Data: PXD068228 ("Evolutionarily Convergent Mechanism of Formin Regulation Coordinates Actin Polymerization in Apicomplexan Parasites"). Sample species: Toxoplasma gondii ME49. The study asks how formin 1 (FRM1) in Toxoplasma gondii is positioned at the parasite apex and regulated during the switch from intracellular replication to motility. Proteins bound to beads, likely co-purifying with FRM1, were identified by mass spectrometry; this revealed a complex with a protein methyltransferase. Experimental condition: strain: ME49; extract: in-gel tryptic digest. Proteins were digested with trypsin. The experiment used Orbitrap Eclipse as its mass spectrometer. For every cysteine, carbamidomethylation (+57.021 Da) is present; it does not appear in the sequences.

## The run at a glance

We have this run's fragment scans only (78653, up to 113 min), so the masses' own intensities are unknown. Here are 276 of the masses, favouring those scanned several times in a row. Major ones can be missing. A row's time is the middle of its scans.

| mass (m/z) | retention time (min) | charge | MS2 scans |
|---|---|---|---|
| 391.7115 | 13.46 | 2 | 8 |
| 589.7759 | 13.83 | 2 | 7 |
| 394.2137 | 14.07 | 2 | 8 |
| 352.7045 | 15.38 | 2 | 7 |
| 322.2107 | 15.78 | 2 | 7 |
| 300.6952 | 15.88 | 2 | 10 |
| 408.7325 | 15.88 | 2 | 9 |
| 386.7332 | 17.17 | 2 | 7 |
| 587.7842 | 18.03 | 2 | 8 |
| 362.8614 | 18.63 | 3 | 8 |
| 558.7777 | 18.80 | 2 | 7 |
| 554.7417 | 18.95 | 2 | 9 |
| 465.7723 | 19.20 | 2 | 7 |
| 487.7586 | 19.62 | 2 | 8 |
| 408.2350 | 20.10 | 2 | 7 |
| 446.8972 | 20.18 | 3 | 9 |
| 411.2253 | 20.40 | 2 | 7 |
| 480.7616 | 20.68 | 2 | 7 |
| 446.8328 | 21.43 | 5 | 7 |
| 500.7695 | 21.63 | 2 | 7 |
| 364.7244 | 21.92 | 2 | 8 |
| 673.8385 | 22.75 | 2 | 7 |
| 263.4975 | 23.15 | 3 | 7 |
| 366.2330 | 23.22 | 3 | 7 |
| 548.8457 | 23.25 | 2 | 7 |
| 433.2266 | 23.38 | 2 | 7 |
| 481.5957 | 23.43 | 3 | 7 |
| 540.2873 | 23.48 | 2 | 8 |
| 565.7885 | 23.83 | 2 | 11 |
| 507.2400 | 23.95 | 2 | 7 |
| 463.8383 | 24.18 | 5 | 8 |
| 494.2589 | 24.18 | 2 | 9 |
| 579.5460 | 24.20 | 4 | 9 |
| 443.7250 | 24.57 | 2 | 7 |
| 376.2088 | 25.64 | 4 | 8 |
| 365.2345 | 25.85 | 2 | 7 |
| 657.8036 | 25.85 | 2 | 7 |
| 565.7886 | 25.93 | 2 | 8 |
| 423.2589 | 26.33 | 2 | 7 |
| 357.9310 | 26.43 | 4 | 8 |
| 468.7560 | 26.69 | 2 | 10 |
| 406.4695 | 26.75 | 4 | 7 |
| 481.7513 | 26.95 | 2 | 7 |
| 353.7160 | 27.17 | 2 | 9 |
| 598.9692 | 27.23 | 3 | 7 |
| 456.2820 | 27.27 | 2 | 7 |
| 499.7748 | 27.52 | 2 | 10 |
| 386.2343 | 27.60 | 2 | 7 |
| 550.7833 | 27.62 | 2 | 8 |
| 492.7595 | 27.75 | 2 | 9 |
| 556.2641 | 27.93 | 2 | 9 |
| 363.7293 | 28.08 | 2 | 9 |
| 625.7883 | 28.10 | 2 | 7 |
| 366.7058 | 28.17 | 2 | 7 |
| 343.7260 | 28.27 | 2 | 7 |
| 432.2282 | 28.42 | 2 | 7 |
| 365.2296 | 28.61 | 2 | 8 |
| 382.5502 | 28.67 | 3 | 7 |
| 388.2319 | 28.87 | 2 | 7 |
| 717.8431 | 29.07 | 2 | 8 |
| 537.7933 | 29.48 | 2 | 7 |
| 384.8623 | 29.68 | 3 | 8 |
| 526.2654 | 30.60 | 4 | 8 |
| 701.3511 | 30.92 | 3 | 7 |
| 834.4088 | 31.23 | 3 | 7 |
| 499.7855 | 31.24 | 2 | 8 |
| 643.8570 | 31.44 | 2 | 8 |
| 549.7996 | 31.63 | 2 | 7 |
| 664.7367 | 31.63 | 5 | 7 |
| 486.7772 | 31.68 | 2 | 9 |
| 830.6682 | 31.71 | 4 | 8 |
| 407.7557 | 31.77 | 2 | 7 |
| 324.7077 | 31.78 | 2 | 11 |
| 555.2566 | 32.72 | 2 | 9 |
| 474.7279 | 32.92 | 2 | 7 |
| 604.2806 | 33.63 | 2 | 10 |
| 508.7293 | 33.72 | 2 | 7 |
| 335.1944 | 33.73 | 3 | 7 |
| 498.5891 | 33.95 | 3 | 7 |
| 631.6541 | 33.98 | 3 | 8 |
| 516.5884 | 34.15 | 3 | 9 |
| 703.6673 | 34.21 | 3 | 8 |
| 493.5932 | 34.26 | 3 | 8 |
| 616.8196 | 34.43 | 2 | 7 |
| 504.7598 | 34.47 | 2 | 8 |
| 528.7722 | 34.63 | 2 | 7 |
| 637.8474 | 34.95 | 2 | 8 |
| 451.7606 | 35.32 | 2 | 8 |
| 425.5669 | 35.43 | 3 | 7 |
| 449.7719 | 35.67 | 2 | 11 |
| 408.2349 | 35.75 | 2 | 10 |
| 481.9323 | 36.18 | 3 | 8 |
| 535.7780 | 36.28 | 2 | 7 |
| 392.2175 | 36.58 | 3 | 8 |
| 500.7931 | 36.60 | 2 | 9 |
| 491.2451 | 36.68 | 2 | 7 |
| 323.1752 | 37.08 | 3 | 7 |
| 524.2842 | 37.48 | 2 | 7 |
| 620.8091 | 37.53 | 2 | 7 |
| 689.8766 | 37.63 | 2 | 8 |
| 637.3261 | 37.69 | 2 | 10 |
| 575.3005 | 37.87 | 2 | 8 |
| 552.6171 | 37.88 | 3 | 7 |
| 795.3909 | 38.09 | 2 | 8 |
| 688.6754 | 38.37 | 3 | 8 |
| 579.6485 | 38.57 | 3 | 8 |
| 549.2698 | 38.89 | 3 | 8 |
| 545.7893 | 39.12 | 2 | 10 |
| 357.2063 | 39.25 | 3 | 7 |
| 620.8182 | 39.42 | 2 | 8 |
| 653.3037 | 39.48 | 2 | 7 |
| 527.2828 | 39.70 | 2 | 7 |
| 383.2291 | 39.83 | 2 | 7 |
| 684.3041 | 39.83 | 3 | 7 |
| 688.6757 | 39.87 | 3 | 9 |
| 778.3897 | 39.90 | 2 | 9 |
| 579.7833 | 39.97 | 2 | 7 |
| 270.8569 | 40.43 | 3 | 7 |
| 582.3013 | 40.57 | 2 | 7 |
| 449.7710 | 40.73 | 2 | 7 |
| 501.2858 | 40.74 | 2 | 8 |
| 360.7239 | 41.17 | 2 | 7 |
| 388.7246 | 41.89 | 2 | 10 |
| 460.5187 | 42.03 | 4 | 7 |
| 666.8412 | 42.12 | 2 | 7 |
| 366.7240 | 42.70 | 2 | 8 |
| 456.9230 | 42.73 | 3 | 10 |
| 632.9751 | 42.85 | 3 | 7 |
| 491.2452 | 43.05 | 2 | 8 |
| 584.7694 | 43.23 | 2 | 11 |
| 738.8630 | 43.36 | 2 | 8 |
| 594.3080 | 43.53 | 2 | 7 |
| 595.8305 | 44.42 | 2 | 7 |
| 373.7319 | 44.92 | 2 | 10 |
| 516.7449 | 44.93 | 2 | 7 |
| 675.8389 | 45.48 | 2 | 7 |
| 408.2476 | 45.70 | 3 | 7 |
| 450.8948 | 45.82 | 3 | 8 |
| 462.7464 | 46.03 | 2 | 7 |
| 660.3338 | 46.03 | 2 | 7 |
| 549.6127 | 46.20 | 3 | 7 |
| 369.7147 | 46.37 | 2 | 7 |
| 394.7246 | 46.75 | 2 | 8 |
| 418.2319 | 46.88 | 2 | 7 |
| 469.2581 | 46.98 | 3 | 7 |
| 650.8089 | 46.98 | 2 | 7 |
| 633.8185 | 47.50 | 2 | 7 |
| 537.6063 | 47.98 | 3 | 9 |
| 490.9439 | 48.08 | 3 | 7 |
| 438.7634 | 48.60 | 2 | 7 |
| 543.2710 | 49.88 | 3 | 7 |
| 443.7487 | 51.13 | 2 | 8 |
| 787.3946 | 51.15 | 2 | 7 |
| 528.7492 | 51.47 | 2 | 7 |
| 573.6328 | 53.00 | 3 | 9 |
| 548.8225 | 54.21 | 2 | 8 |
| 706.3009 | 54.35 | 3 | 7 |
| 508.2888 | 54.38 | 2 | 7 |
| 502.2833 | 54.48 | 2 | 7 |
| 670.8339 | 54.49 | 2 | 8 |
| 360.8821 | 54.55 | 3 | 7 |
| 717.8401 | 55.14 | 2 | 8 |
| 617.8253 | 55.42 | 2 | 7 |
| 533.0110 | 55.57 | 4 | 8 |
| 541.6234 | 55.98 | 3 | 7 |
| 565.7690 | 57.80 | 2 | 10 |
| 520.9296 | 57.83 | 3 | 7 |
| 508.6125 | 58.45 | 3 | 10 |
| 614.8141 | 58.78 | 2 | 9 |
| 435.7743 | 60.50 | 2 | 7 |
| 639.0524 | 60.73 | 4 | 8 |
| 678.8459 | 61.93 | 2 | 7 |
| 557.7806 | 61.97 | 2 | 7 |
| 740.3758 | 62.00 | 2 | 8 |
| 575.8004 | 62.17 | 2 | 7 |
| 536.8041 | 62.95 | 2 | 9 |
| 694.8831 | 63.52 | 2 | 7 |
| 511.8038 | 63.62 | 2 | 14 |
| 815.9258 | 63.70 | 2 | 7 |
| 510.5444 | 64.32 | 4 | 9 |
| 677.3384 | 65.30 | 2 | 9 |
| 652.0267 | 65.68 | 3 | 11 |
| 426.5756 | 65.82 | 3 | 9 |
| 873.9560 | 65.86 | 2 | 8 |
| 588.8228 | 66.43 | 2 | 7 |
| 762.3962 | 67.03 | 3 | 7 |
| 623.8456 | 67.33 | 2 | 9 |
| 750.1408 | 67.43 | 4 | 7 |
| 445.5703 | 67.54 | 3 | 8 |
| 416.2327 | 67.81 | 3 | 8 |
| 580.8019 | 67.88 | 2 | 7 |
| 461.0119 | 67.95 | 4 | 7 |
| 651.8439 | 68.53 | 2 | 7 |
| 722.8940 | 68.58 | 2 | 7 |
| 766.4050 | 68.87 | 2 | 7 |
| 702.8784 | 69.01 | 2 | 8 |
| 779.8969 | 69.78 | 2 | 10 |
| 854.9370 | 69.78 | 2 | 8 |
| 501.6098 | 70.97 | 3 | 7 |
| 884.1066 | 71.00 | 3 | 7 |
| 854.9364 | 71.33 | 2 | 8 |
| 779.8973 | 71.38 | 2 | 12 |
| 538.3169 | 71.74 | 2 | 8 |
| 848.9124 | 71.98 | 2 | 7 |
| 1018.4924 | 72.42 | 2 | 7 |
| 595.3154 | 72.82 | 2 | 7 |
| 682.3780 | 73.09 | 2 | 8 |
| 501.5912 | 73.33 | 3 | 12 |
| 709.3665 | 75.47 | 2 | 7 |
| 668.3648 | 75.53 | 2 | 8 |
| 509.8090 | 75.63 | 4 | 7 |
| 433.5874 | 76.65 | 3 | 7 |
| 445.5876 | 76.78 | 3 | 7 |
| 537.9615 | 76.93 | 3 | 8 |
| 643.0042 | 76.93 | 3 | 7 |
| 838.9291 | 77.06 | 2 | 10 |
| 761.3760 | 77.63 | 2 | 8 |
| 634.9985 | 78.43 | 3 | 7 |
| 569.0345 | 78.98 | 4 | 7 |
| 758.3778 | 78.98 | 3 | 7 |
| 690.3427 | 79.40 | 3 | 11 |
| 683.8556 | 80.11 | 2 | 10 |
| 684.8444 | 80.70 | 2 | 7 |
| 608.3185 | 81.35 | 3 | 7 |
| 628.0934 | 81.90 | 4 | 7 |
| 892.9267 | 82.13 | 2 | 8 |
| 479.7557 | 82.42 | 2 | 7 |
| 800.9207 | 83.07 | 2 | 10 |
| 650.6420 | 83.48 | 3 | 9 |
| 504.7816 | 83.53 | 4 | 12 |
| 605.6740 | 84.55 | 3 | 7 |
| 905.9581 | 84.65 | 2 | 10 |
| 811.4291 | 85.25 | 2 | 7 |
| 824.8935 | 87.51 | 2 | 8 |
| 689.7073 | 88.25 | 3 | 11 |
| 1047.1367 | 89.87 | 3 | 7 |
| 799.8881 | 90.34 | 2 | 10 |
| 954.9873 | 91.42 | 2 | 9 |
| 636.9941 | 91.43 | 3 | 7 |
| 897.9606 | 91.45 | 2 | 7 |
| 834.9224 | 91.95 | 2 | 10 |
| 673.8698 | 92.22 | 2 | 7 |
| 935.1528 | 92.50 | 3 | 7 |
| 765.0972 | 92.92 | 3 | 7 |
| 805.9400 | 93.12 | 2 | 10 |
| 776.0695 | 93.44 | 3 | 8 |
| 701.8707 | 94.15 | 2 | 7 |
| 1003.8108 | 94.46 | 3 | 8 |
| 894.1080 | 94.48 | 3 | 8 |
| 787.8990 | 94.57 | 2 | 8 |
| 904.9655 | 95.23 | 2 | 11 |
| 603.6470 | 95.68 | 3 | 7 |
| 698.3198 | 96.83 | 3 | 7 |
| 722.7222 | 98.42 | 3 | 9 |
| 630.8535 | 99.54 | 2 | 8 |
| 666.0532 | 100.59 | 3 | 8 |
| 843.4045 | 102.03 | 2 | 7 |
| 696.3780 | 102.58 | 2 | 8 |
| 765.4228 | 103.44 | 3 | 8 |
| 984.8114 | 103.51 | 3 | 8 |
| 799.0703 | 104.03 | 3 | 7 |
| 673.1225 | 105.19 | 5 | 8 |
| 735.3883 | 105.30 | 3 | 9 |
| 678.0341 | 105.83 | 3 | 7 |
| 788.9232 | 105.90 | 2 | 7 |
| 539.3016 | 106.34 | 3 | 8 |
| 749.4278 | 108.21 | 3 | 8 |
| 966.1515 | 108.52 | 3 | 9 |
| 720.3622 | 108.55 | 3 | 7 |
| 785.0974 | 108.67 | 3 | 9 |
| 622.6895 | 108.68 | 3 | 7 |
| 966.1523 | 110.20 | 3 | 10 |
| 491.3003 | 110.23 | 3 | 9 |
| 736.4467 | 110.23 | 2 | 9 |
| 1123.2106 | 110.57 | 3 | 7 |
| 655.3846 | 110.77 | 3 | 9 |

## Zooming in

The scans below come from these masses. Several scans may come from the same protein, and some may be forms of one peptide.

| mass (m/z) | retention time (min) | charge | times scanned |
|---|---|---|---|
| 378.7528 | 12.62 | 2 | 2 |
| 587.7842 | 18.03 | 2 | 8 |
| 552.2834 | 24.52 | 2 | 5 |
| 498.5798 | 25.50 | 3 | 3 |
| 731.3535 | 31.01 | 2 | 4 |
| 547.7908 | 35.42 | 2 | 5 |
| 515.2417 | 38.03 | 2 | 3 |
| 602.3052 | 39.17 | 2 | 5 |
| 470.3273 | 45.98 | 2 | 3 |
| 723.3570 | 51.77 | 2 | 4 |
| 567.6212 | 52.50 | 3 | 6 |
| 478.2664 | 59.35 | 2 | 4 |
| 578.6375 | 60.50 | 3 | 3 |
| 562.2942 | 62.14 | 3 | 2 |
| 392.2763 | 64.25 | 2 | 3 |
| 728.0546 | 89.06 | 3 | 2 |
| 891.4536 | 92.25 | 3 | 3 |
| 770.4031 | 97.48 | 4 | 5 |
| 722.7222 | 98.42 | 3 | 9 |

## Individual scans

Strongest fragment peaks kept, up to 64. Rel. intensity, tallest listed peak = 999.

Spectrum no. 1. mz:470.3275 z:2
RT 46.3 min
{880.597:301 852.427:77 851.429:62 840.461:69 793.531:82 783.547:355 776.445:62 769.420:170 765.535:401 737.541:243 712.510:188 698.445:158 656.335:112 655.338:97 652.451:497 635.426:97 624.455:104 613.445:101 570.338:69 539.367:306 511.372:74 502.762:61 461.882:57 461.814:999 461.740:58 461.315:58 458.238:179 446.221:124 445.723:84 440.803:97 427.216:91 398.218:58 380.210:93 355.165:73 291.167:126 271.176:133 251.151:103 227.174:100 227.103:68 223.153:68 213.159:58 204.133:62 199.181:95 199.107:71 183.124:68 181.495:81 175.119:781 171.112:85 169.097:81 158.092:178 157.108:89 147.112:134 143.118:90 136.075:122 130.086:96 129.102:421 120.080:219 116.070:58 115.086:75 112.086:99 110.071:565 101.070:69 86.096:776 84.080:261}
Peptide candidates:
1. RAVLVLLR (confidence 0.99)
Protein: Nuclear factor NF7 (TGME49_248810, S8ES02)
Peak assignments:
175.119,y1
613.445,y5
712.510,y6
783.547,y7
539.367,b5
652.451,b6
765.535,b7
157.108,y1-H2O
158.092,y1-NH3
271.176,y2-NH3
635.426,b6-NH3
511.372,a5
624.455,a6
737.541,a7
461.814,prec-NH3^2
143.118,int AV-CO
171.112,int AV
199.181,int LL-CO
213.159,int VL
227.174,int LL
86.096,immonium L/I
112.086,immonium R-NH3

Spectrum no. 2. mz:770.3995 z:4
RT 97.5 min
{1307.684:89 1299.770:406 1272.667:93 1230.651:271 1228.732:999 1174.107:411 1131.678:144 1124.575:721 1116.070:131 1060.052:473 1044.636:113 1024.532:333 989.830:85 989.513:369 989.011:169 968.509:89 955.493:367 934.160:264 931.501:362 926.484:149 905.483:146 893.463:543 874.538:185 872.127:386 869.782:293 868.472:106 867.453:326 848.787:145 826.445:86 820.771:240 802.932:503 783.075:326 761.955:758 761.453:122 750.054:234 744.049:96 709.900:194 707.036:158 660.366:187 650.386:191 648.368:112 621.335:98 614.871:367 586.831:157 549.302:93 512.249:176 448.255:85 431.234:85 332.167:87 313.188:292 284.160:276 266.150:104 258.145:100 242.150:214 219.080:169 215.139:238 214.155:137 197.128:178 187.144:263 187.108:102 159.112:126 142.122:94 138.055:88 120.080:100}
Peptide candidates:
1. LTSVAM(+15.99)LVEAADKEGEVFSGPVYLRPQR (confidence 0.90)
Protein: Nuclear factor NF7 (TGME49_248810, S8ES02)
Peak assignments:
586.831,y10^2
660.366,y11^2
709.900,y12^2
802.932,y14^2
867.453,y15^2
931.501,y16^2
621.335,y16^3
989.011,y17^2
1024.532,y18^2
1060.052,y19^2
707.036,y19^3
1124.575,y20^2
750.054,y20^3
1174.107,y21^2
783.075,y21^3
1230.651,y22^2
820.771,y22^3
869.782,y23^3
893.463,y24^3
926.484,y25^3
955.493,y26^3
215.139,b2
1116.070,y20-NH3^2
197.128,b2-H2O
284.160,b3-H2O
187.144,a2
159.112,int SV-CO
187.108,int SV
219.080,int AM(+15.99)
258.145,int KE
332.167,int AM(+15.99)L
431.234,int VAM(+15.99)L
120.080,immonium F
989.513,y17^2+i
Further peaks fit a co-eluting peptide: QLAPSGLLLVTGPFK (2+), giving b2 242.150, b3 313.188, y4 448.255, y5 549.302, y6 648.368, y7 761.453, y8 874.538, y11 1131.678, y12 1228.732, y13 1299.770

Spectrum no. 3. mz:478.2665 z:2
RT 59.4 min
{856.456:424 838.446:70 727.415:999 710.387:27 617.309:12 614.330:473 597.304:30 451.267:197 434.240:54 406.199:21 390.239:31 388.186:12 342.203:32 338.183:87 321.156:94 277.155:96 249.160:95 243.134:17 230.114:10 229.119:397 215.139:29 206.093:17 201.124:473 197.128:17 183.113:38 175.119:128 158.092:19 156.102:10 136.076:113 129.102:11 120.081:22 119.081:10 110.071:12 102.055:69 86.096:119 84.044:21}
Peptide candidates:
1. VELYLYR (confidence 0.99)
Protein: Nuclear factor NF7 (TGME49_248810, S8ES02)
Peak assignments:
175.119,y1
338.183,y2
451.267,y3
614.330,y4
727.415,y5
856.456,y6
229.119,b2
342.203,b3
158.092,y1-NH3
321.156,y2-NH3
434.240,y3-NH3
597.304,y4-NH3
710.387,y5-NH3
838.446,y6-H2O
201.124,a2
215.139,int EL-CO
243.134,int EL
249.160,int LY-CO
277.155,int LY
388.186,int ELY-H2O
390.239,int LYL
406.199,int ELY
84.044,immonium E-H2O
86.096,immonium L/I
102.055,immonium E
136.076,immonium Y

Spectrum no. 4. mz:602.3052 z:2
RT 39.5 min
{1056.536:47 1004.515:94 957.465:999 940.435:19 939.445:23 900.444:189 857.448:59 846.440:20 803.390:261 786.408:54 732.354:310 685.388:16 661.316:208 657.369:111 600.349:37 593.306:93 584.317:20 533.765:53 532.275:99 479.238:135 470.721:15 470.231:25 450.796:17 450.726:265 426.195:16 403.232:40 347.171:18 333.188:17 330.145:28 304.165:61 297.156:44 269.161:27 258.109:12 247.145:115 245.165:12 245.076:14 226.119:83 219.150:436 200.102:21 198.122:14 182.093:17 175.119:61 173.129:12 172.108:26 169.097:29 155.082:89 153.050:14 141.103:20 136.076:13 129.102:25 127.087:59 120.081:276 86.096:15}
Peptide candidates:
1. FVGPAAEEVER (confidence 0.99)
Protein: Nuclear factor NF7 (TGME49_248810, S8ES02)
Peak assignments:
175.119,y1
403.232,y3
532.275,y4
661.316,y5
732.354,y6
803.390,y7
450.726,y8^2
957.465,y9
479.238,y9^2
1056.536,y10
247.145,b2
304.165,b3
900.444,b9
940.435,y9-NH3
470.231,y9-H2O^2
470.721,y9-NH3^2
219.150,a2
127.087,int GP-CO
141.103,int PA-CO
155.082,int GP
169.097,int PA
226.119,int GPA
297.156,int GPAA
120.081,immonium F

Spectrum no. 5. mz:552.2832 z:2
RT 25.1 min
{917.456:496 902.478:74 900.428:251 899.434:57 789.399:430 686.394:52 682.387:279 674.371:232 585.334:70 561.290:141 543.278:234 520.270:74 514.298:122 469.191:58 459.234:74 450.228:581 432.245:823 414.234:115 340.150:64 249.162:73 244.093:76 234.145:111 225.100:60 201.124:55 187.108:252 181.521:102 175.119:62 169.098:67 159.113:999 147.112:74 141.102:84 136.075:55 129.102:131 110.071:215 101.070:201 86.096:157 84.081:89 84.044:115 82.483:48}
Peptide candidates:
1. SVQDLEPTSK (confidence 0.99)
Protein: Nuclear factor NF7 (TGME49_248810, S8ES02)
Peak assignments:
147.112,y1
234.145,y2
432.245,y4
561.290,y5
674.371,y6
789.399,y7
917.456,y8
459.234,y8^2
187.108,b2
543.278,b5
129.102,y1-H2O
414.234,y4-H2O
900.428,y8-NH3
450.228,y8-H2O^2
169.098,b2-H2O
159.113,a2
244.093,int QD
84.044,immonium E-H2O
84.081,immonium K-NH3
86.096,immonium L/I
101.070,immonium Q

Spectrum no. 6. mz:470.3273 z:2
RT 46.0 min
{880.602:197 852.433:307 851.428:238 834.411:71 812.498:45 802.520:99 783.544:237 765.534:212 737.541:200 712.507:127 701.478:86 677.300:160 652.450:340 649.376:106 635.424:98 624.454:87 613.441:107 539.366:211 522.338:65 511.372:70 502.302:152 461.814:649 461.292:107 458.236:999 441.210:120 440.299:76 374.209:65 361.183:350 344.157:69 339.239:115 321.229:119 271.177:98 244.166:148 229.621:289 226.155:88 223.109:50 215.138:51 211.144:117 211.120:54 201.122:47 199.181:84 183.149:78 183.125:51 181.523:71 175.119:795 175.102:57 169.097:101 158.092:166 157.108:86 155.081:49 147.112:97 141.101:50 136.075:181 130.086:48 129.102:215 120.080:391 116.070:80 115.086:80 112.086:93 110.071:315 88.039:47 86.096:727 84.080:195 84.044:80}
Same precursor as scan 1 and at about the same time. The peaks in common include that scan's b5, b6, b7, y1, y5, y6 and y7.
Peptide candidates:
1. RAVLVLLR (confidence 0.99)
Protein: Nuclear factor NF7 (TGME49_248810, S8ES02)
Peak assignments:
175.119,y1
613.441,y5
712.507,y6
783.544,y7
440.299,b4
539.366,b5
652.450,b6
765.534,b7
157.108,y1-H2O
158.092,y1-NH3
271.177,y2-NH3
211.120,b2-NH3
522.338,b5-NH3
635.424,b6-NH3
511.372,a5
624.454,a6
737.541,a7
461.814,prec-NH3^2
86.096,immonium L/I
112.086,immonium R-NH3
Further peaks fit a co-eluting peptide: KPIYFSDVPGER (3+), giving b2 226.155, b3 339.239, y3 361.183, y4 458.236, b4 502.302, b7 851.428

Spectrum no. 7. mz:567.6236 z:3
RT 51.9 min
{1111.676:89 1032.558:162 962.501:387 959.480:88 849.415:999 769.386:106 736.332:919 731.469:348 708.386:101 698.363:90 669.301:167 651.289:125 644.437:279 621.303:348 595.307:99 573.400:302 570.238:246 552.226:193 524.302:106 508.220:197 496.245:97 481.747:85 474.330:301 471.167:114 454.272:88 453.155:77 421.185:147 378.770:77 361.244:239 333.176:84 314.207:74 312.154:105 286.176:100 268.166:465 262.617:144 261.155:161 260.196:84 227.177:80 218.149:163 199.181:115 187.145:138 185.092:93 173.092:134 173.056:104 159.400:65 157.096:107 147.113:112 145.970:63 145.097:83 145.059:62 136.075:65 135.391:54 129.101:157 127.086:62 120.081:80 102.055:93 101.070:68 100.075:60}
Peptide candidates:
1. EGHM(+15.99)VVGDESAVITLK (confidence 0.99)
Protein: Nuclear factor NF7 (TGME49_248810, S8ES02)
Peak assignments:
147.113,y1
260.196,y2
361.244,y3
474.330,y4
573.400,y5
644.437,y6
731.469,y7
1032.558,y10
471.167,b4
570.238,b5
669.301,b6
421.185,b8^2
129.101,y1-H2O
314.207,y6-NH3^2
453.155,b4-H2O
552.226,b5-H2O
651.289,b6-H2O
102.055,a1

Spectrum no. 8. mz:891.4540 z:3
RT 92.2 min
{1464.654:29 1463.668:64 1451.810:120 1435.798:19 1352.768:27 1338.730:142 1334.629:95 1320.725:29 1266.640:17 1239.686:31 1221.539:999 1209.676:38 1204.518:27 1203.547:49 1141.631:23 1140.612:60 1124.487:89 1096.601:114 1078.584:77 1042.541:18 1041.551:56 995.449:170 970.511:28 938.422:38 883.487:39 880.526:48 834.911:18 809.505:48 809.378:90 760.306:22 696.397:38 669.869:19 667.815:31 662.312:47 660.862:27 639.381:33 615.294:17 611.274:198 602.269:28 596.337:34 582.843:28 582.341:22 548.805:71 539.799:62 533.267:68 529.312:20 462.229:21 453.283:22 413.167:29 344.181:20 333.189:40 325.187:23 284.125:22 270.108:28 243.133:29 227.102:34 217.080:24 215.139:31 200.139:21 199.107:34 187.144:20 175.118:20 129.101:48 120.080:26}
Peptide candidates:
1. KPNLSVGLADTLELPEGEFEAETGR (confidence 0.99)
Protein: Nuclear factor NF7 (TGME49_248810, S8ES02)
Peak assignments:
175.118,y1
333.189,y3
462.229,y4
533.267,y5
662.312,y6
809.378,y7
938.422,y8
995.449,y9
1124.487,y10
1221.539,y11
611.274,y11^2
1334.629,y12
667.815,y12^2
1463.668,y13
453.283,b4
639.381,b6
696.397,b7
880.526,b9
1096.601,b11
548.805,b11^2
1209.676,b12
1338.730,b13
669.869,b13^2
1451.810,b14
1204.518,y11-NH3
602.269,y11-H2O^2
1078.584,b11-H2O
539.799,b11-H2O^2
596.337,b12-H2O^2
1320.725,b13-H2O
660.862,b13-H2O^2
187.144,int TL-CO
199.107,int PE-CO
215.139,int TL
217.080,int DT
227.102,int PE
243.133,int LE
284.125,int PEG
325.187,int PNL
344.181,int TLE
413.167,int PEGE
120.080,immonium F

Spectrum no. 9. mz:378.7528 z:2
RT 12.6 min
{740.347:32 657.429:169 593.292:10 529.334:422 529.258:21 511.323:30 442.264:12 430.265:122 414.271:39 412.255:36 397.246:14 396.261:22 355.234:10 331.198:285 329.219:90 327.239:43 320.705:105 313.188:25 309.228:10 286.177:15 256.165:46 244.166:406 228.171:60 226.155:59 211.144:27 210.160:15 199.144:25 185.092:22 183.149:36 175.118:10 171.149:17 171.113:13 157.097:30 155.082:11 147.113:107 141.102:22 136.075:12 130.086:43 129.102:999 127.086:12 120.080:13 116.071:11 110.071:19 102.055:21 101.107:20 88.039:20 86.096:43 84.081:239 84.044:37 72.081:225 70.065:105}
Peptide candidates:
1. VKVVSPK (confidence 0.99)
Protein: Nuclear factor NF7 (TGME49_248810, S8ES02)
Peak assignments:
147.113,y1
244.166,y2
331.198,y3
430.265,y4
529.334,y5
657.429,y6
329.219,y6^2
228.171,b2
327.239,b3
129.102,y1-H2O
130.086,y1-NH3
226.155,y2-H2O
313.188,y3-H2O
412.255,y4-H2O
511.323,y5-H2O
256.165,y5-H2O^2
320.705,y6-NH3^2
210.160,b2-H2O
211.144,b2-NH3
309.228,b3-H2O
157.097,int SP-CO
171.149,int VV-CO
185.092,int SP
199.144,int VV
286.177,int VVS
414.271,int KVVS
70.065,immonium P
72.081,immonium V
84.081,immonium K-NH3
101.107,immonium K

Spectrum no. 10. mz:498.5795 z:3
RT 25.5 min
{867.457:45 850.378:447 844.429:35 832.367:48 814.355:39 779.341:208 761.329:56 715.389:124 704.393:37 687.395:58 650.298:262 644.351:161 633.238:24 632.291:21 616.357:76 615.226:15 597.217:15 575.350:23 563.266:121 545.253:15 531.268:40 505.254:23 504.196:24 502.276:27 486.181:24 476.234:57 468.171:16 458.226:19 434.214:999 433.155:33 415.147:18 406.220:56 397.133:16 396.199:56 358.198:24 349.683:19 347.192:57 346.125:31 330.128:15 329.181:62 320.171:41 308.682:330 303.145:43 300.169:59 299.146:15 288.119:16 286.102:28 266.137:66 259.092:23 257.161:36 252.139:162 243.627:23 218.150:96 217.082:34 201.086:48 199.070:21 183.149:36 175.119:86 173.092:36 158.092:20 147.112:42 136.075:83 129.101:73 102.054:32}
Peptide candidates:
1. YRNPLAESSEEAK (confidence 0.99)
Protein: Nuclear factor NF7 (TGME49_248810, S8ES02)
Peak assignments:
147.112,y1
218.150,y2
347.192,y3
476.234,y4
563.266,y5
650.298,y6
779.341,y7
850.378,y8
320.171,b2
434.214,b3
531.268,b4
266.137,b4^2
644.351,b5
715.389,b6
358.198,b6^2
844.429,b7
129.101,y1-H2O
329.181,y3-H2O
458.226,y4-H2O
545.253,y5-H2O
632.291,y6-H2O
761.329,y7-H2O
832.367,y8-H2O
303.145,b2-NH3
349.683,b6-NH3^2
406.220,a3
616.357,a5
687.395,a6
173.092,int AE-CO
199.070,int ES-H2O
201.086,int AE
217.082,int ES
259.092,int EE
288.119,int AES
330.128,int EEA
346.125,int SEE
433.155,int ESSE
102.054,immonium E
136.075,immonium Y

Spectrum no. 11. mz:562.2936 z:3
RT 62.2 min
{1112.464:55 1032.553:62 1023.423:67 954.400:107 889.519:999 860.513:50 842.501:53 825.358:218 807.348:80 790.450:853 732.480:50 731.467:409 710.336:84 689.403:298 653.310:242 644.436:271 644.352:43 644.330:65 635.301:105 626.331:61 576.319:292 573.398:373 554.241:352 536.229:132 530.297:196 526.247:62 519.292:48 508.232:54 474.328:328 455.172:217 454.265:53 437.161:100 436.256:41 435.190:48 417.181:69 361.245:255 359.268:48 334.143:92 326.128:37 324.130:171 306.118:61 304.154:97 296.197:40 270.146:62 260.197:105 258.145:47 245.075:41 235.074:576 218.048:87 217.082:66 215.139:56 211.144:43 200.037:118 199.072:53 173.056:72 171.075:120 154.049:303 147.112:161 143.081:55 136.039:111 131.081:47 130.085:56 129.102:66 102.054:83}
Against scan 7, the neutral mass is about 15.99 Da lighter. Shared peaks include that scan's y1, y2, y3, y4, y5, y6, y7 and y10. Moved by the same mass: scan 7's b4 to 455.172, b5 to 554.241, b6 to 653.310.
Peptide candidates:
1. EGHMVVGDESAVITLK (confidence 0.99)
Protein: Nuclear factor NF7 (TGME49_248810, S8ES02)
Peak assignments:
147.112,y1
260.197,y2
361.245,y3
474.328,y4
573.398,y5
644.436,y6
731.467,y7
860.513,y8
1032.553,y10
324.130,b3
455.172,b4
554.241,b5
653.310,b6
710.336,b7
825.358,b8
954.400,b9
1112.464,b11
129.102,y1-H2O
130.085,y1-NH3
842.501,y8-H2O
306.118,b3-H2O
437.161,b4-H2O
536.229,b5-H2O
635.301,b6-H2O
807.348,b8-H2O
1023.423,b10-H2O
102.054,a1
526.247,a5
173.056,int GD
199.072,int ES-H2O
215.139,int IT
217.082,int ES
245.075,int DE
258.145,int SAV
326.128,int GHM

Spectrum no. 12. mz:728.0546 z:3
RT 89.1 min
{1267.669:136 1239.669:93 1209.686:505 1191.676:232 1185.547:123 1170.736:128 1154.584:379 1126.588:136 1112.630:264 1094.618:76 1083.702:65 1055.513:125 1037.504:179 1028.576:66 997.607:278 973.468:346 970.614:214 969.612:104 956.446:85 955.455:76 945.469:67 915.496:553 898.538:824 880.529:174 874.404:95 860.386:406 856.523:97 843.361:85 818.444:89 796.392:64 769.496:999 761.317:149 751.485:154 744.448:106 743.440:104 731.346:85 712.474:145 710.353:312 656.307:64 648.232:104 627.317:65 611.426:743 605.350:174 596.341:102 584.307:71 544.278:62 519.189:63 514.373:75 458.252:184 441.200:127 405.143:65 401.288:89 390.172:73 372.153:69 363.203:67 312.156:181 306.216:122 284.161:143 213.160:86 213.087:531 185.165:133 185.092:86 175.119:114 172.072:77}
Peptide candidates:
1. LVDQQM(+15.99)ELPDVEGTPLLIR (confidence 0.99)
Protein: Nuclear factor NF7 (TGME49_248810, S8ES02)
Peak assignments:
175.119,y1
401.288,y3
514.373,y4
611.426,y5
306.216,y5^2
712.474,y6
769.496,y7
898.538,y8
997.607,y9
1112.630,y10
1209.686,y11
605.350,y11^2
213.160,b2
584.307,b5
731.346,b6
860.386,b7
973.468,b8
1185.547,b10
751.485,y7-H2O
880.529,y8-H2O
1094.618,y10-H2O
1191.676,y11-H2O
596.341,y11-H2O^2
843.361,b7-NH3
955.455,b8-H2O
956.446,b8-NH3
185.165,a2
945.469,a8
185.092,int PD-CO
213.087,int PD
312.156,int PDV
372.153,int DQQ
390.172,int M(+15.99)EL
405.143,int QM(+15.99)E
441.200,int PDVE
519.189,int DQQM(+15.99)

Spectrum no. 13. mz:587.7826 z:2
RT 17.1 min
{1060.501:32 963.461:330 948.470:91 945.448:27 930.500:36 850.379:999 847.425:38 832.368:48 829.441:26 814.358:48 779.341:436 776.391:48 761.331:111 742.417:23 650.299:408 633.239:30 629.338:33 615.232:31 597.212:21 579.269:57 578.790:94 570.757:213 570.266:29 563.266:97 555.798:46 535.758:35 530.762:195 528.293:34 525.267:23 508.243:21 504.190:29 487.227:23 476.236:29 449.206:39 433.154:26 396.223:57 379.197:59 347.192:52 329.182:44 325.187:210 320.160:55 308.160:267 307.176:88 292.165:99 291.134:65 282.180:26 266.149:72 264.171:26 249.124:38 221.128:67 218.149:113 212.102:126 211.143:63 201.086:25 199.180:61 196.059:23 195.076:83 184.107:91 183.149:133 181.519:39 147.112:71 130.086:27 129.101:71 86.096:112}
Relative to scan 10, the neutral mass is about 319.17 Da lighter. Shared peaks include scan 10's y1, y2, y3, y4, y5, y6, y7 and y8. Moved by the same mass: scan 10's b4 to 212.102 (b2 here), b5 to 325.187 (b3 here), b6 to 396.223 (b4 here), b7 to 525.267 (b5 here).
Peptide candidates:
1. NPLAESSEEAK (confidence 0.99)
Protein: Nuclear factor NF7 (TGME49_248810, S8ES02)
Peak assignments:
147.112,y1
218.149,y2
347.192,y3
476.236,y4
563.266,y5
650.299,y6
779.341,y7
850.379,y8
963.461,y9
530.762,y10^2
212.102,b2
325.187,b3
396.223,b4
525.267,b5
129.101,y1-H2O
130.086,y1-NH3
329.182,y3-H2O
761.331,y7-H2O
832.368,y8-H2O
945.448,y9-H2O
195.076,b2-NH3
307.176,b3-H2O
308.160,b3-NH3
379.197,b4-NH3
508.243,b5-NH3
184.107,a2
579.269,prec-NH3^2
183.149,int PL-CO
201.086,int AE
211.143,int PL
282.180,int PLA
433.154,int ESSE
86.096,immonium L/I

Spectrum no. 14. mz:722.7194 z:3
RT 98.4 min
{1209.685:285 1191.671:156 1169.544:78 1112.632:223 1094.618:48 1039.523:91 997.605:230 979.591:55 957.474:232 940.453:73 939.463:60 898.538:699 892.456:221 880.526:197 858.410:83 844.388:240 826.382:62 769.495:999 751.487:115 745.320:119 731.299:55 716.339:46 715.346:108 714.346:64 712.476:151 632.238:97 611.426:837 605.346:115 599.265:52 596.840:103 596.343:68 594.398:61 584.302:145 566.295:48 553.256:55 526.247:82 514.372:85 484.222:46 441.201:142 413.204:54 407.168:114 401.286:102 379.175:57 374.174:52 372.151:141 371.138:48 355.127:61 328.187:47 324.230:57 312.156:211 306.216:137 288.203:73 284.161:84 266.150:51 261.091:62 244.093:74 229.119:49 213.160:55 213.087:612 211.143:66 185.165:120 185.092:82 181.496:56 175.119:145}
Compared with scan 12, the neutral mass is about 16.01 Da lighter. Recurring here: that scan's y5^2, y6, y7, y8, y9, y10, y11 and y11^2. Moved by the same mass: scan 12's b6 to 715.346, b7 to 844.388, b8 to 957.474, b10 to 1169.544.
Peptide candidates:
1. LVDQQMELPDVEGTPLLIR (confidence 0.99)
Protein: Nuclear factor NF7 (TGME49_248810, S8ES02)
Peak assignments:
175.119,y1
288.203,y2
401.286,y3
514.372,y4
611.426,y5
306.216,y5^2
712.476,y6
769.495,y7
898.538,y8
997.605,y9
1112.632,y10
1209.685,y11
605.346,y11^2
213.160,b2
328.187,b3
584.302,b5
715.346,b6
844.388,b7
957.474,b8
1169.544,b10
594.398,y5-NH3
751.487,y7-H2O
880.526,y8-H2O
979.591,y9-H2O
1094.618,y10-H2O
1191.671,y11-H2O
596.343,y11-H2O^2
566.295,b5-H2O
826.382,b7-H2O
939.463,b8-H2O
940.453,b8-NH3
185.165,a2
185.092,int PD-CO
211.143,int LP
213.087,int PD
229.119,int VE
244.093,int DQ
261.091,int ME
312.156,int PDV
324.230,int PLL
372.151,int DQQ
374.174,int MEL
441.201,int PDVE
599.265,int PDVEGT

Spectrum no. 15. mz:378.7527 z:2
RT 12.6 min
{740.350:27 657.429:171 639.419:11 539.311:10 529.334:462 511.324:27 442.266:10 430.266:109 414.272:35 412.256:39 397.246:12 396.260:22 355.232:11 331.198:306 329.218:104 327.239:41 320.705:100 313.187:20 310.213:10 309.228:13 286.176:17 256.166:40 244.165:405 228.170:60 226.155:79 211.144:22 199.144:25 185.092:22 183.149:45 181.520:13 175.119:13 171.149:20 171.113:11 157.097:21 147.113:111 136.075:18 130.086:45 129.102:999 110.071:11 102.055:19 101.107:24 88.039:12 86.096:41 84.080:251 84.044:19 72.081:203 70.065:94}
The same precursor as scan 9 and at about the same time. Shared peaks include that scan's b3, y1, y2, y3, y4, y5, y6 and y6^2.
Peptide candidates:
1. VKVVSPK (confidence 0.99)
Protein: Nuclear factor NF7 (TGME49_248810, S8ES02)
Peak assignments:
147.113,y1
244.165,y2
331.198,y3
430.266,y4
529.334,y5
657.429,y6
329.218,y6^2
228.170,b2
327.239,b3
129.102,y1-H2O
130.086,y1-NH3
226.155,y2-H2O
313.187,y3-H2O
412.256,y4-H2O
511.324,y5-H2O
256.166,y5-H2O^2
639.419,y6-H2O
320.705,y6-NH3^2
211.144,b2-NH3
309.228,b3-H2O
310.213,b3-NH3
157.097,int SP-CO
171.149,int VV-CO
185.092,int SP
199.144,int VV
286.176,int VVS
414.272,int KVVS
70.065,immonium P
72.081,immonium V
84.080,immonium K-NH3
101.107,immonium K

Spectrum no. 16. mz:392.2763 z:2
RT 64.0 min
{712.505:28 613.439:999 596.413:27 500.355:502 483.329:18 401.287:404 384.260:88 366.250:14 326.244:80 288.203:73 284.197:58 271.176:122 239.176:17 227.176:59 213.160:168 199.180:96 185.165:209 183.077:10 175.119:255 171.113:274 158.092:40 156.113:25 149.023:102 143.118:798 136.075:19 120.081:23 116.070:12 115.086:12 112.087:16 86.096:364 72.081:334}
Relative to scan 6, the neutral mass is about 156.10 Da lighter. Recurring here: that scan's y1, y5 and y6. Moved by the same mass: scan 6's b4 to 284.197 (b3 here).
Peptide candidates:
1. AVLVLLR (confidence 0.90)
2. AVIVLLR (confidence 0.05)
I/L variants: identical fragment masses.
Protein: Nuclear factor NF7 (TGME49_248810, S8ES02)
Peak assignments for the leading candidate:
175.119,y1
288.203,y2
401.287,y3
500.355,y4
613.439,y5
712.505,y6
171.113,b2
284.197,b3
158.092,y1-NH3
271.176,y2-NH3
384.260,y3-NH3
483.329,y4-NH3
596.413,y5-NH3
143.118,a2
185.165,int VL-CO
199.180,int LL-CO
213.160,int VL
227.176,int LL
326.244,int LVL
72.081,immonium V
86.096,immonium L/I
112.087,immonium R-NH3

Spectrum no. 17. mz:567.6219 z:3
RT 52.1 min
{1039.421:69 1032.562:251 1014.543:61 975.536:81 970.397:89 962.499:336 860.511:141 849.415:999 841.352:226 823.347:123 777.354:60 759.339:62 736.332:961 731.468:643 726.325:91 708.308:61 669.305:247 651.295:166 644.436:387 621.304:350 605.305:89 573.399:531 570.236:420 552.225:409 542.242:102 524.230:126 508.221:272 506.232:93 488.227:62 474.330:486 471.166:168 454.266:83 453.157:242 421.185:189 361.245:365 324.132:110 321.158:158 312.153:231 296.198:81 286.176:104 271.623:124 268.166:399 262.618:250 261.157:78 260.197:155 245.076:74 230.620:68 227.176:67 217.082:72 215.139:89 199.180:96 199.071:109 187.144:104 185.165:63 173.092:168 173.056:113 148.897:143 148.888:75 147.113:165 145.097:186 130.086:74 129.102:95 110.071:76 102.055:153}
Same precursor as scan 7 and at about the same time. The peaks in common include that scan's y1, y2, y3, y4, y5, y6, y7 and y10.
Peptide candidates:
1. EGHM(+15.99)VVGDESAVITLK (confidence 0.99)
Protein: Nuclear factor NF7 (TGME49_248810, S8ES02)
Peak assignments:
147.113,y1
260.197,y2
361.245,y3
474.330,y4
573.399,y5
644.436,y6
731.468,y7
860.511,y8
975.536,y9
1032.562,y10
324.132,b3
471.166,b4
570.236,b5
669.305,b6
726.325,b7
841.352,b8
421.185,b8^2
970.397,b9
129.102,y1-H2O
130.086,y1-NH3
1014.543,y10-H2O
453.157,b4-H2O
552.225,b5-H2O
605.305,b6-CH4SO
651.295,b6-H2O
708.308,b7-H2O
777.354,b8-CH4SO
823.347,b8-H2O
1039.421,b10-H2O
102.055,a1
542.242,a5
173.056,int GD
187.144,int IT-CO
199.071,int ES-H2O
215.139,int IT
217.082,int ES
245.076,int DE
110.071,immonium H

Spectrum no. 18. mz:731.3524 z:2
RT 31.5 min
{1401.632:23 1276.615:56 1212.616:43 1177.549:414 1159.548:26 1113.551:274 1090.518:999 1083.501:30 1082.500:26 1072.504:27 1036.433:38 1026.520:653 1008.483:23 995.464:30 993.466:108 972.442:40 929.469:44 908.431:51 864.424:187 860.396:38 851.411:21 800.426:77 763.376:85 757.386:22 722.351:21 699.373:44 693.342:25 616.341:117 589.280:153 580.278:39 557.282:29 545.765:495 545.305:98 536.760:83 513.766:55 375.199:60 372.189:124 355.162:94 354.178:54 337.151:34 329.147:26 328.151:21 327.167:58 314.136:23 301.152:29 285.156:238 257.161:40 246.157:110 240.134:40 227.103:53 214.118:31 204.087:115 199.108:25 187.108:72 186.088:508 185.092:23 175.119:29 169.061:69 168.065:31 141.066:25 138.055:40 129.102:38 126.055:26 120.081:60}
Peptide candidates:
1. ANVSPETM(+15.99)AGIEAR (confidence 0.99)
Protein: Nuclear factor NF7 (TGME49_248810, S8ES02)
Peak assignments:
175.119,y1
246.157,y2
375.199,y3
545.305,y5
616.341,y6
763.376,y7
864.424,y8
993.466,y9
1090.518,y10
545.765,y10^2
1177.549,y11
589.280,y11^2
1276.615,y12
186.088,b2
285.156,b3
372.189,b4
800.426,y8-CH4SO
929.469,y9-CH4SO
1026.520,y10-CH4SO
1072.504,y10-H2O
513.766,y10-CH4SO^2
536.760,y10-H2O^2
1113.551,y11-CH4SO
1159.548,y11-H2O
557.282,y11-CH4SO^2
1212.616,y12-CH4SO
169.061,b2-NH3
354.178,b4-H2O
355.162,b4-NH3
580.278,b6-H2O
257.161,a3
722.351,prec-H2O^2
185.092,int SP
187.108,int VS
199.108,int PE-CO
214.118,int NV
227.103,int PE
301.152,int NVS
314.136,int SPE
328.151,int PET

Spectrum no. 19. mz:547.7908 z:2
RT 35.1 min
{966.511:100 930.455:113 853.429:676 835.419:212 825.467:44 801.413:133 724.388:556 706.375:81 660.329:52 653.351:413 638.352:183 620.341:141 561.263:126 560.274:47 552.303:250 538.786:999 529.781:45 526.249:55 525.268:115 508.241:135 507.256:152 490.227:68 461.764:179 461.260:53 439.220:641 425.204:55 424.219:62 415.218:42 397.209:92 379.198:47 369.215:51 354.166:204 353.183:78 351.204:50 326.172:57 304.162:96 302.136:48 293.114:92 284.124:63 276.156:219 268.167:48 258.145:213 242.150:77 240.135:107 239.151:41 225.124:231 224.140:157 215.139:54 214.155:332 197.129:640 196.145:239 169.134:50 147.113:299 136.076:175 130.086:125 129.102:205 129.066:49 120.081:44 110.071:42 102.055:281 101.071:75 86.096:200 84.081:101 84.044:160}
Peptide candidates:
1. QLEATIYEK (confidence 0.99)
Protein: Nuclear factor NF7 (TGME49_248810, S8ES02)
Peak assignments:
147.113,y1
276.156,y2
439.220,y3
552.303,y4
653.351,y5
724.388,y6
853.429,y7
966.511,y8
242.150,b2
129.102,y1-H2O
130.086,y1-NH3
258.145,y2-H2O
706.375,y6-H2O
835.419,y7-H2O
224.140,b2-H2O
225.124,b2-NH3
353.183,b3-H2O
354.166,b3-NH3
424.219,b4-H2O
425.204,b4-NH3
525.268,b5-H2O
526.249,b5-NH3
638.352,b6-H2O
801.413,b7-H2O
930.455,b8-H2O
101.071,a1
214.155,a2
538.786,prec-H2O^2
197.129,int TI-H2O
215.139,int TI
284.124,int EAT-H2O
293.114,int YE
302.136,int EAT
415.218,int LEAT
84.044,immonium E-H2O
84.081,immonium K-NH3
86.096,immonium L/I
102.055,immonium E
136.076,immonium Y

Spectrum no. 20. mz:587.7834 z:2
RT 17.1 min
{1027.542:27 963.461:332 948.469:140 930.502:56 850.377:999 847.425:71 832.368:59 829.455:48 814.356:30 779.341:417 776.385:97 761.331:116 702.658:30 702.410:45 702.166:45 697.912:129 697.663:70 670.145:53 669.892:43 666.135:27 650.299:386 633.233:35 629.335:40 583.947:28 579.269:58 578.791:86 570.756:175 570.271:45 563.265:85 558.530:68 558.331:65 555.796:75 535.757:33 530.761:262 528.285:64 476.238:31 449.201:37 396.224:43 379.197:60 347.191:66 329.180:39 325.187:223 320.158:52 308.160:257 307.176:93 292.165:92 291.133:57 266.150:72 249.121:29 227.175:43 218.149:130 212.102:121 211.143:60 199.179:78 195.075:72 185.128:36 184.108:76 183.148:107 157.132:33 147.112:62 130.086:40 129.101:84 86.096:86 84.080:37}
The same precursor as scan 13 and at about the same time. Shared peaks include that scan's y3, y4, y5, y6, y7, y8, y9 and y10^2.
Peptide candidates:
1. NPLAESSEEAK (confidence 0.99)
Protein: Nuclear factor NF7 (TGME49_248810, S8ES02)
Peak assignments:
147.112,y1
218.149,y2
347.191,y3
476.238,y4
563.265,y5
650.299,y6
779.341,y7
850.377,y8
963.461,y9
530.761,y10^2
212.102,b2
325.187,b3
396.224,b4
129.101,y1-H2O
130.086,y1-NH3
329.180,y3-H2O
761.331,y7-H2O
832.368,y8-H2O
195.075,b2-NH3
307.176,b3-H2O
308.160,b3-NH3
379.197,b4-NH3
184.108,a2
579.269,prec-NH3^2
157.132,int LA-CO
183.148,int PL-CO
185.128,int LA
211.143,int PL
84.080,immonium K-NH3
86.096,immonium L/I

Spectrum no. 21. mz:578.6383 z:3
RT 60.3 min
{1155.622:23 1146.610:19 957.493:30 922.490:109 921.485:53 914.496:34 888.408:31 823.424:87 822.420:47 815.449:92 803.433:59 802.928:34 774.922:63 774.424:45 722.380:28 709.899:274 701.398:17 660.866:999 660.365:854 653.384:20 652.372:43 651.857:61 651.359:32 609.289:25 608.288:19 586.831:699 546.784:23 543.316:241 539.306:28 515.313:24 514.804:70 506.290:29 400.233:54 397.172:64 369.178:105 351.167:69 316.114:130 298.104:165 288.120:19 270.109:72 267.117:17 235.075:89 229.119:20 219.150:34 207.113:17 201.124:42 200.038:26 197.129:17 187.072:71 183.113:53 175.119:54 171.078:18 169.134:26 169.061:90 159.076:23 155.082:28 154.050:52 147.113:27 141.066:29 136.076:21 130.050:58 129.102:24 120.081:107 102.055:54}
Against scan 2, the neutral mass is about 1344.68 Da lighter. Recurring here: scan 2's y10^2, y11^2, y12^2 and y14^2.
Peptide candidates:
1. EGEVFSGPVYLRPQR (confidence 0.99)
Protein: Nuclear factor NF7 (TGME49_248810, S8ES02)
Peak assignments:
175.119,y1
400.233,y3
514.804,y8^2
543.316,y9^2
586.831,y10^2
660.365,y11^2
709.899,y12^2
774.424,y13^2
802.928,y14^2
187.072,b2
316.114,b3
539.306,y4-NH3
815.449,y6-NH3
506.290,y8-NH3^2
1155.622,y10-NH3
651.359,y11-H2O^2
651.857,y11-NH3^2
169.061,b2-H2O
298.104,b3-H2O
397.172,b4-H2O
102.055,a1
159.076,a2
288.120,a3
155.082,int GP
169.134,int PV-CO
197.129,int PV
201.124,int EV-CO
229.119,int EV
120.081,immonium F
136.076,immonium Y
660.866,y11^2+i
774.922,y13^2+i
803.433,y14^2+i

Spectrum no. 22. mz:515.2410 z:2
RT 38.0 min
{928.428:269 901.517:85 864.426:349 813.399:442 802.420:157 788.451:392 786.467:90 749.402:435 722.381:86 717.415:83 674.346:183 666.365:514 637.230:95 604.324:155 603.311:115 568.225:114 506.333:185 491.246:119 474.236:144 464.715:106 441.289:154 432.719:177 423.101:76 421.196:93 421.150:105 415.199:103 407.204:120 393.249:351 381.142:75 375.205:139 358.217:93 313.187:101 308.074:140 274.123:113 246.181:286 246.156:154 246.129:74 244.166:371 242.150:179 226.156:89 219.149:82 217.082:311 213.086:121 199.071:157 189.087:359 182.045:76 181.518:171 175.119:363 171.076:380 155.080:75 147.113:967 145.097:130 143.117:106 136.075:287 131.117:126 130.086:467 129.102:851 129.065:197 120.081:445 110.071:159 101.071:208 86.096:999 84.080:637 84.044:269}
Peptide candidates:
1. TDM(+15.99)CLFVK (confidence 0.99)
Protein: Nuclear factor NF7 (TGME49_248810, S8ES02)
Peak assignments:
147.113,y1
246.181,y2
393.249,y3
506.333,y4
666.365,y5
813.399,y6
407.204,y6^2
928.428,y7
464.715,y7^2
217.082,b2
637.230,b5
129.102,y1-H2O
130.086,y1-NH3
749.402,y6-CH4SO
375.205,y6-CH4SO^2
864.426,y7-CH4SO
432.719,y7-CH4SO^2
199.071,b2-H2O
189.087,a2
246.129,int CL-CO
274.123,int CL
308.074,int M(+15.99)C
423.101,int DM(+15.99)C
568.225,int M(+15.99)CLF
84.080,immonium K-NH3
86.096,immonium L/I
120.081,immonium F

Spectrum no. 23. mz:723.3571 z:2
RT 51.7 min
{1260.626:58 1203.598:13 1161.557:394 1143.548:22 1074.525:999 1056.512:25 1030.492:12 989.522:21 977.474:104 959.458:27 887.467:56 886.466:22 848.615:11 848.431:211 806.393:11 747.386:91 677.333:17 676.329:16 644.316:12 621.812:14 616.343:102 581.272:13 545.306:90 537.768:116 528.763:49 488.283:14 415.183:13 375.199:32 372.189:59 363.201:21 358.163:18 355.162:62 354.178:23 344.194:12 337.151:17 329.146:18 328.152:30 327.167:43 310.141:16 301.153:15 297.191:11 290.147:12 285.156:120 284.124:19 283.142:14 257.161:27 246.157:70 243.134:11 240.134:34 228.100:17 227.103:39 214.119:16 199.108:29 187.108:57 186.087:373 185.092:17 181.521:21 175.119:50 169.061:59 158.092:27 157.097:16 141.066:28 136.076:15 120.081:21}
Against scan 18, this peptide measures about 15.99 Da lighter. The peaks in common include that scan's b2, b3, b4, y1, y2, y3, y5 and y6. Moved by the same mass, divided by the ion's charge: scan 18's y7 to 747.386, y8 to 848.431, y9 to 977.474, y10 to 1074.525, y10^2 to 537.768.
Peptide candidates:
1. ANVSPETMAGIEAR (confidence 0.99)
Protein: Nuclear factor NF7 (TGME49_248810, S8ES02)
Peak assignments:
175.119,y1
246.157,y2
375.199,y3
488.283,y4
545.306,y5
616.343,y6
747.386,y7
848.431,y8
977.474,y9
1074.525,y10
537.768,y10^2
1161.557,y11
1260.626,y12
186.087,b2
285.156,b3
372.189,b4
959.458,y9-H2O
1056.512,y10-H2O
528.763,y10-H2O^2
1143.548,y11-H2O
621.812,y12-H2O^2
169.061,b2-NH3
354.178,b4-H2O
355.162,b4-NH3
158.092,a2
257.161,a3
344.194,a4
157.097,int SP-CO
185.092,int SP
187.108,int VS
199.108,int PE-CO
214.119,int NV
227.103,int PE
283.142,int NVS-H2O
301.153,int NVS
310.141,int PET-H2O
328.152,int PET
415.183,int SPET
Further peaks fit a co-eluting peptide: IEDVTPIPTDSTR (2+), giving b2 243.134, b3 358.163, y3 363.201, y6 676.329, y8 886.466

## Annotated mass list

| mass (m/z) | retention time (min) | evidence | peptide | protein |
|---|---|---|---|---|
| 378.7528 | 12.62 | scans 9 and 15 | VKVVSPK | Nuclear factor NF7 (S8ES02) |
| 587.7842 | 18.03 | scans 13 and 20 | NPLAESSEEAK | Nuclear factor NF7 (S8ES02) |
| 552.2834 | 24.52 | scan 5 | SVQDLEPTSK | Nuclear factor NF7 (S8ES02) |
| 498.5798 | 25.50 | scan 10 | YRNPLAESSEEAK | Nuclear factor NF7 (S8ES02) |
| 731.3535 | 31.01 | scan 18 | ANVSPETM(+15.99)AGIEAR | Nuclear factor NF7 (S8ES02) |
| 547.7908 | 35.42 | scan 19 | QLEATIYEK | Nuclear factor NF7 (S8ES02) |
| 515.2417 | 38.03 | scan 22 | TDM(+15.99)CLFVK | Nuclear factor NF7 (S8ES02) |
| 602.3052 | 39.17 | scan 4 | FVGPAAEEVER | Nuclear factor NF7 (S8ES02) |
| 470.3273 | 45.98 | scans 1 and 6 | RAVLVLLR | Nuclear factor NF7 (S8ES02) |
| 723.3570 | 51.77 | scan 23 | ANVSPETMAGIEAR | Nuclear factor NF7 (S8ES02) |
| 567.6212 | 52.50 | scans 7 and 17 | EGHM(+15.99)VVGDESAVITLK | Nuclear factor NF7 (S8ES02) |
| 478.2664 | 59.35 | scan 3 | VELYLYR | Nuclear factor NF7 (S8ES02) |
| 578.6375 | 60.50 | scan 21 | EGEVFSGPVYLRPQR | Nuclear factor NF7 (S8ES02) |
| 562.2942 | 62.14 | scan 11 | EGHMVVGDESAVITLK | Nuclear factor NF7 (S8ES02) |
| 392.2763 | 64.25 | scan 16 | AVLVLLR | Nuclear factor NF7 (S8ES02) |
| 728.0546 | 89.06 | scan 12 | LVDQQM(+15.99)ELPDVEGTPLLIR | Nuclear factor NF7 (S8ES02) |
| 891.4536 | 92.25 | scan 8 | KPNLSVGLADTLELPEGEFEAETGR | Nuclear factor NF7 (S8ES02) |
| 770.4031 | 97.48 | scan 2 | LTSVAM(+15.99)LVEAADKEGEVFSGPVYLRPQR | Nuclear factor NF7 (S8ES02) |
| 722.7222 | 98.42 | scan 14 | LVDQQMELPDVEGTPLLIR | Nuclear factor NF7 (S8ES02) |

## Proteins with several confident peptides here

- Scans 1, 2, 3, 4, 5, 6, 7, 8, 9, 10, 11, 12, 13, 14, 15, 16, 17, 18, 19, 20, 21, 22 and 23: 16 peptides of Nuclear factor NF7 (TGME49_248810, S8ES02). These scans cover residues 83-118, 124-176, 229-249, 311-323, 337-346, 352-358 and 374-408 of its 497 residues.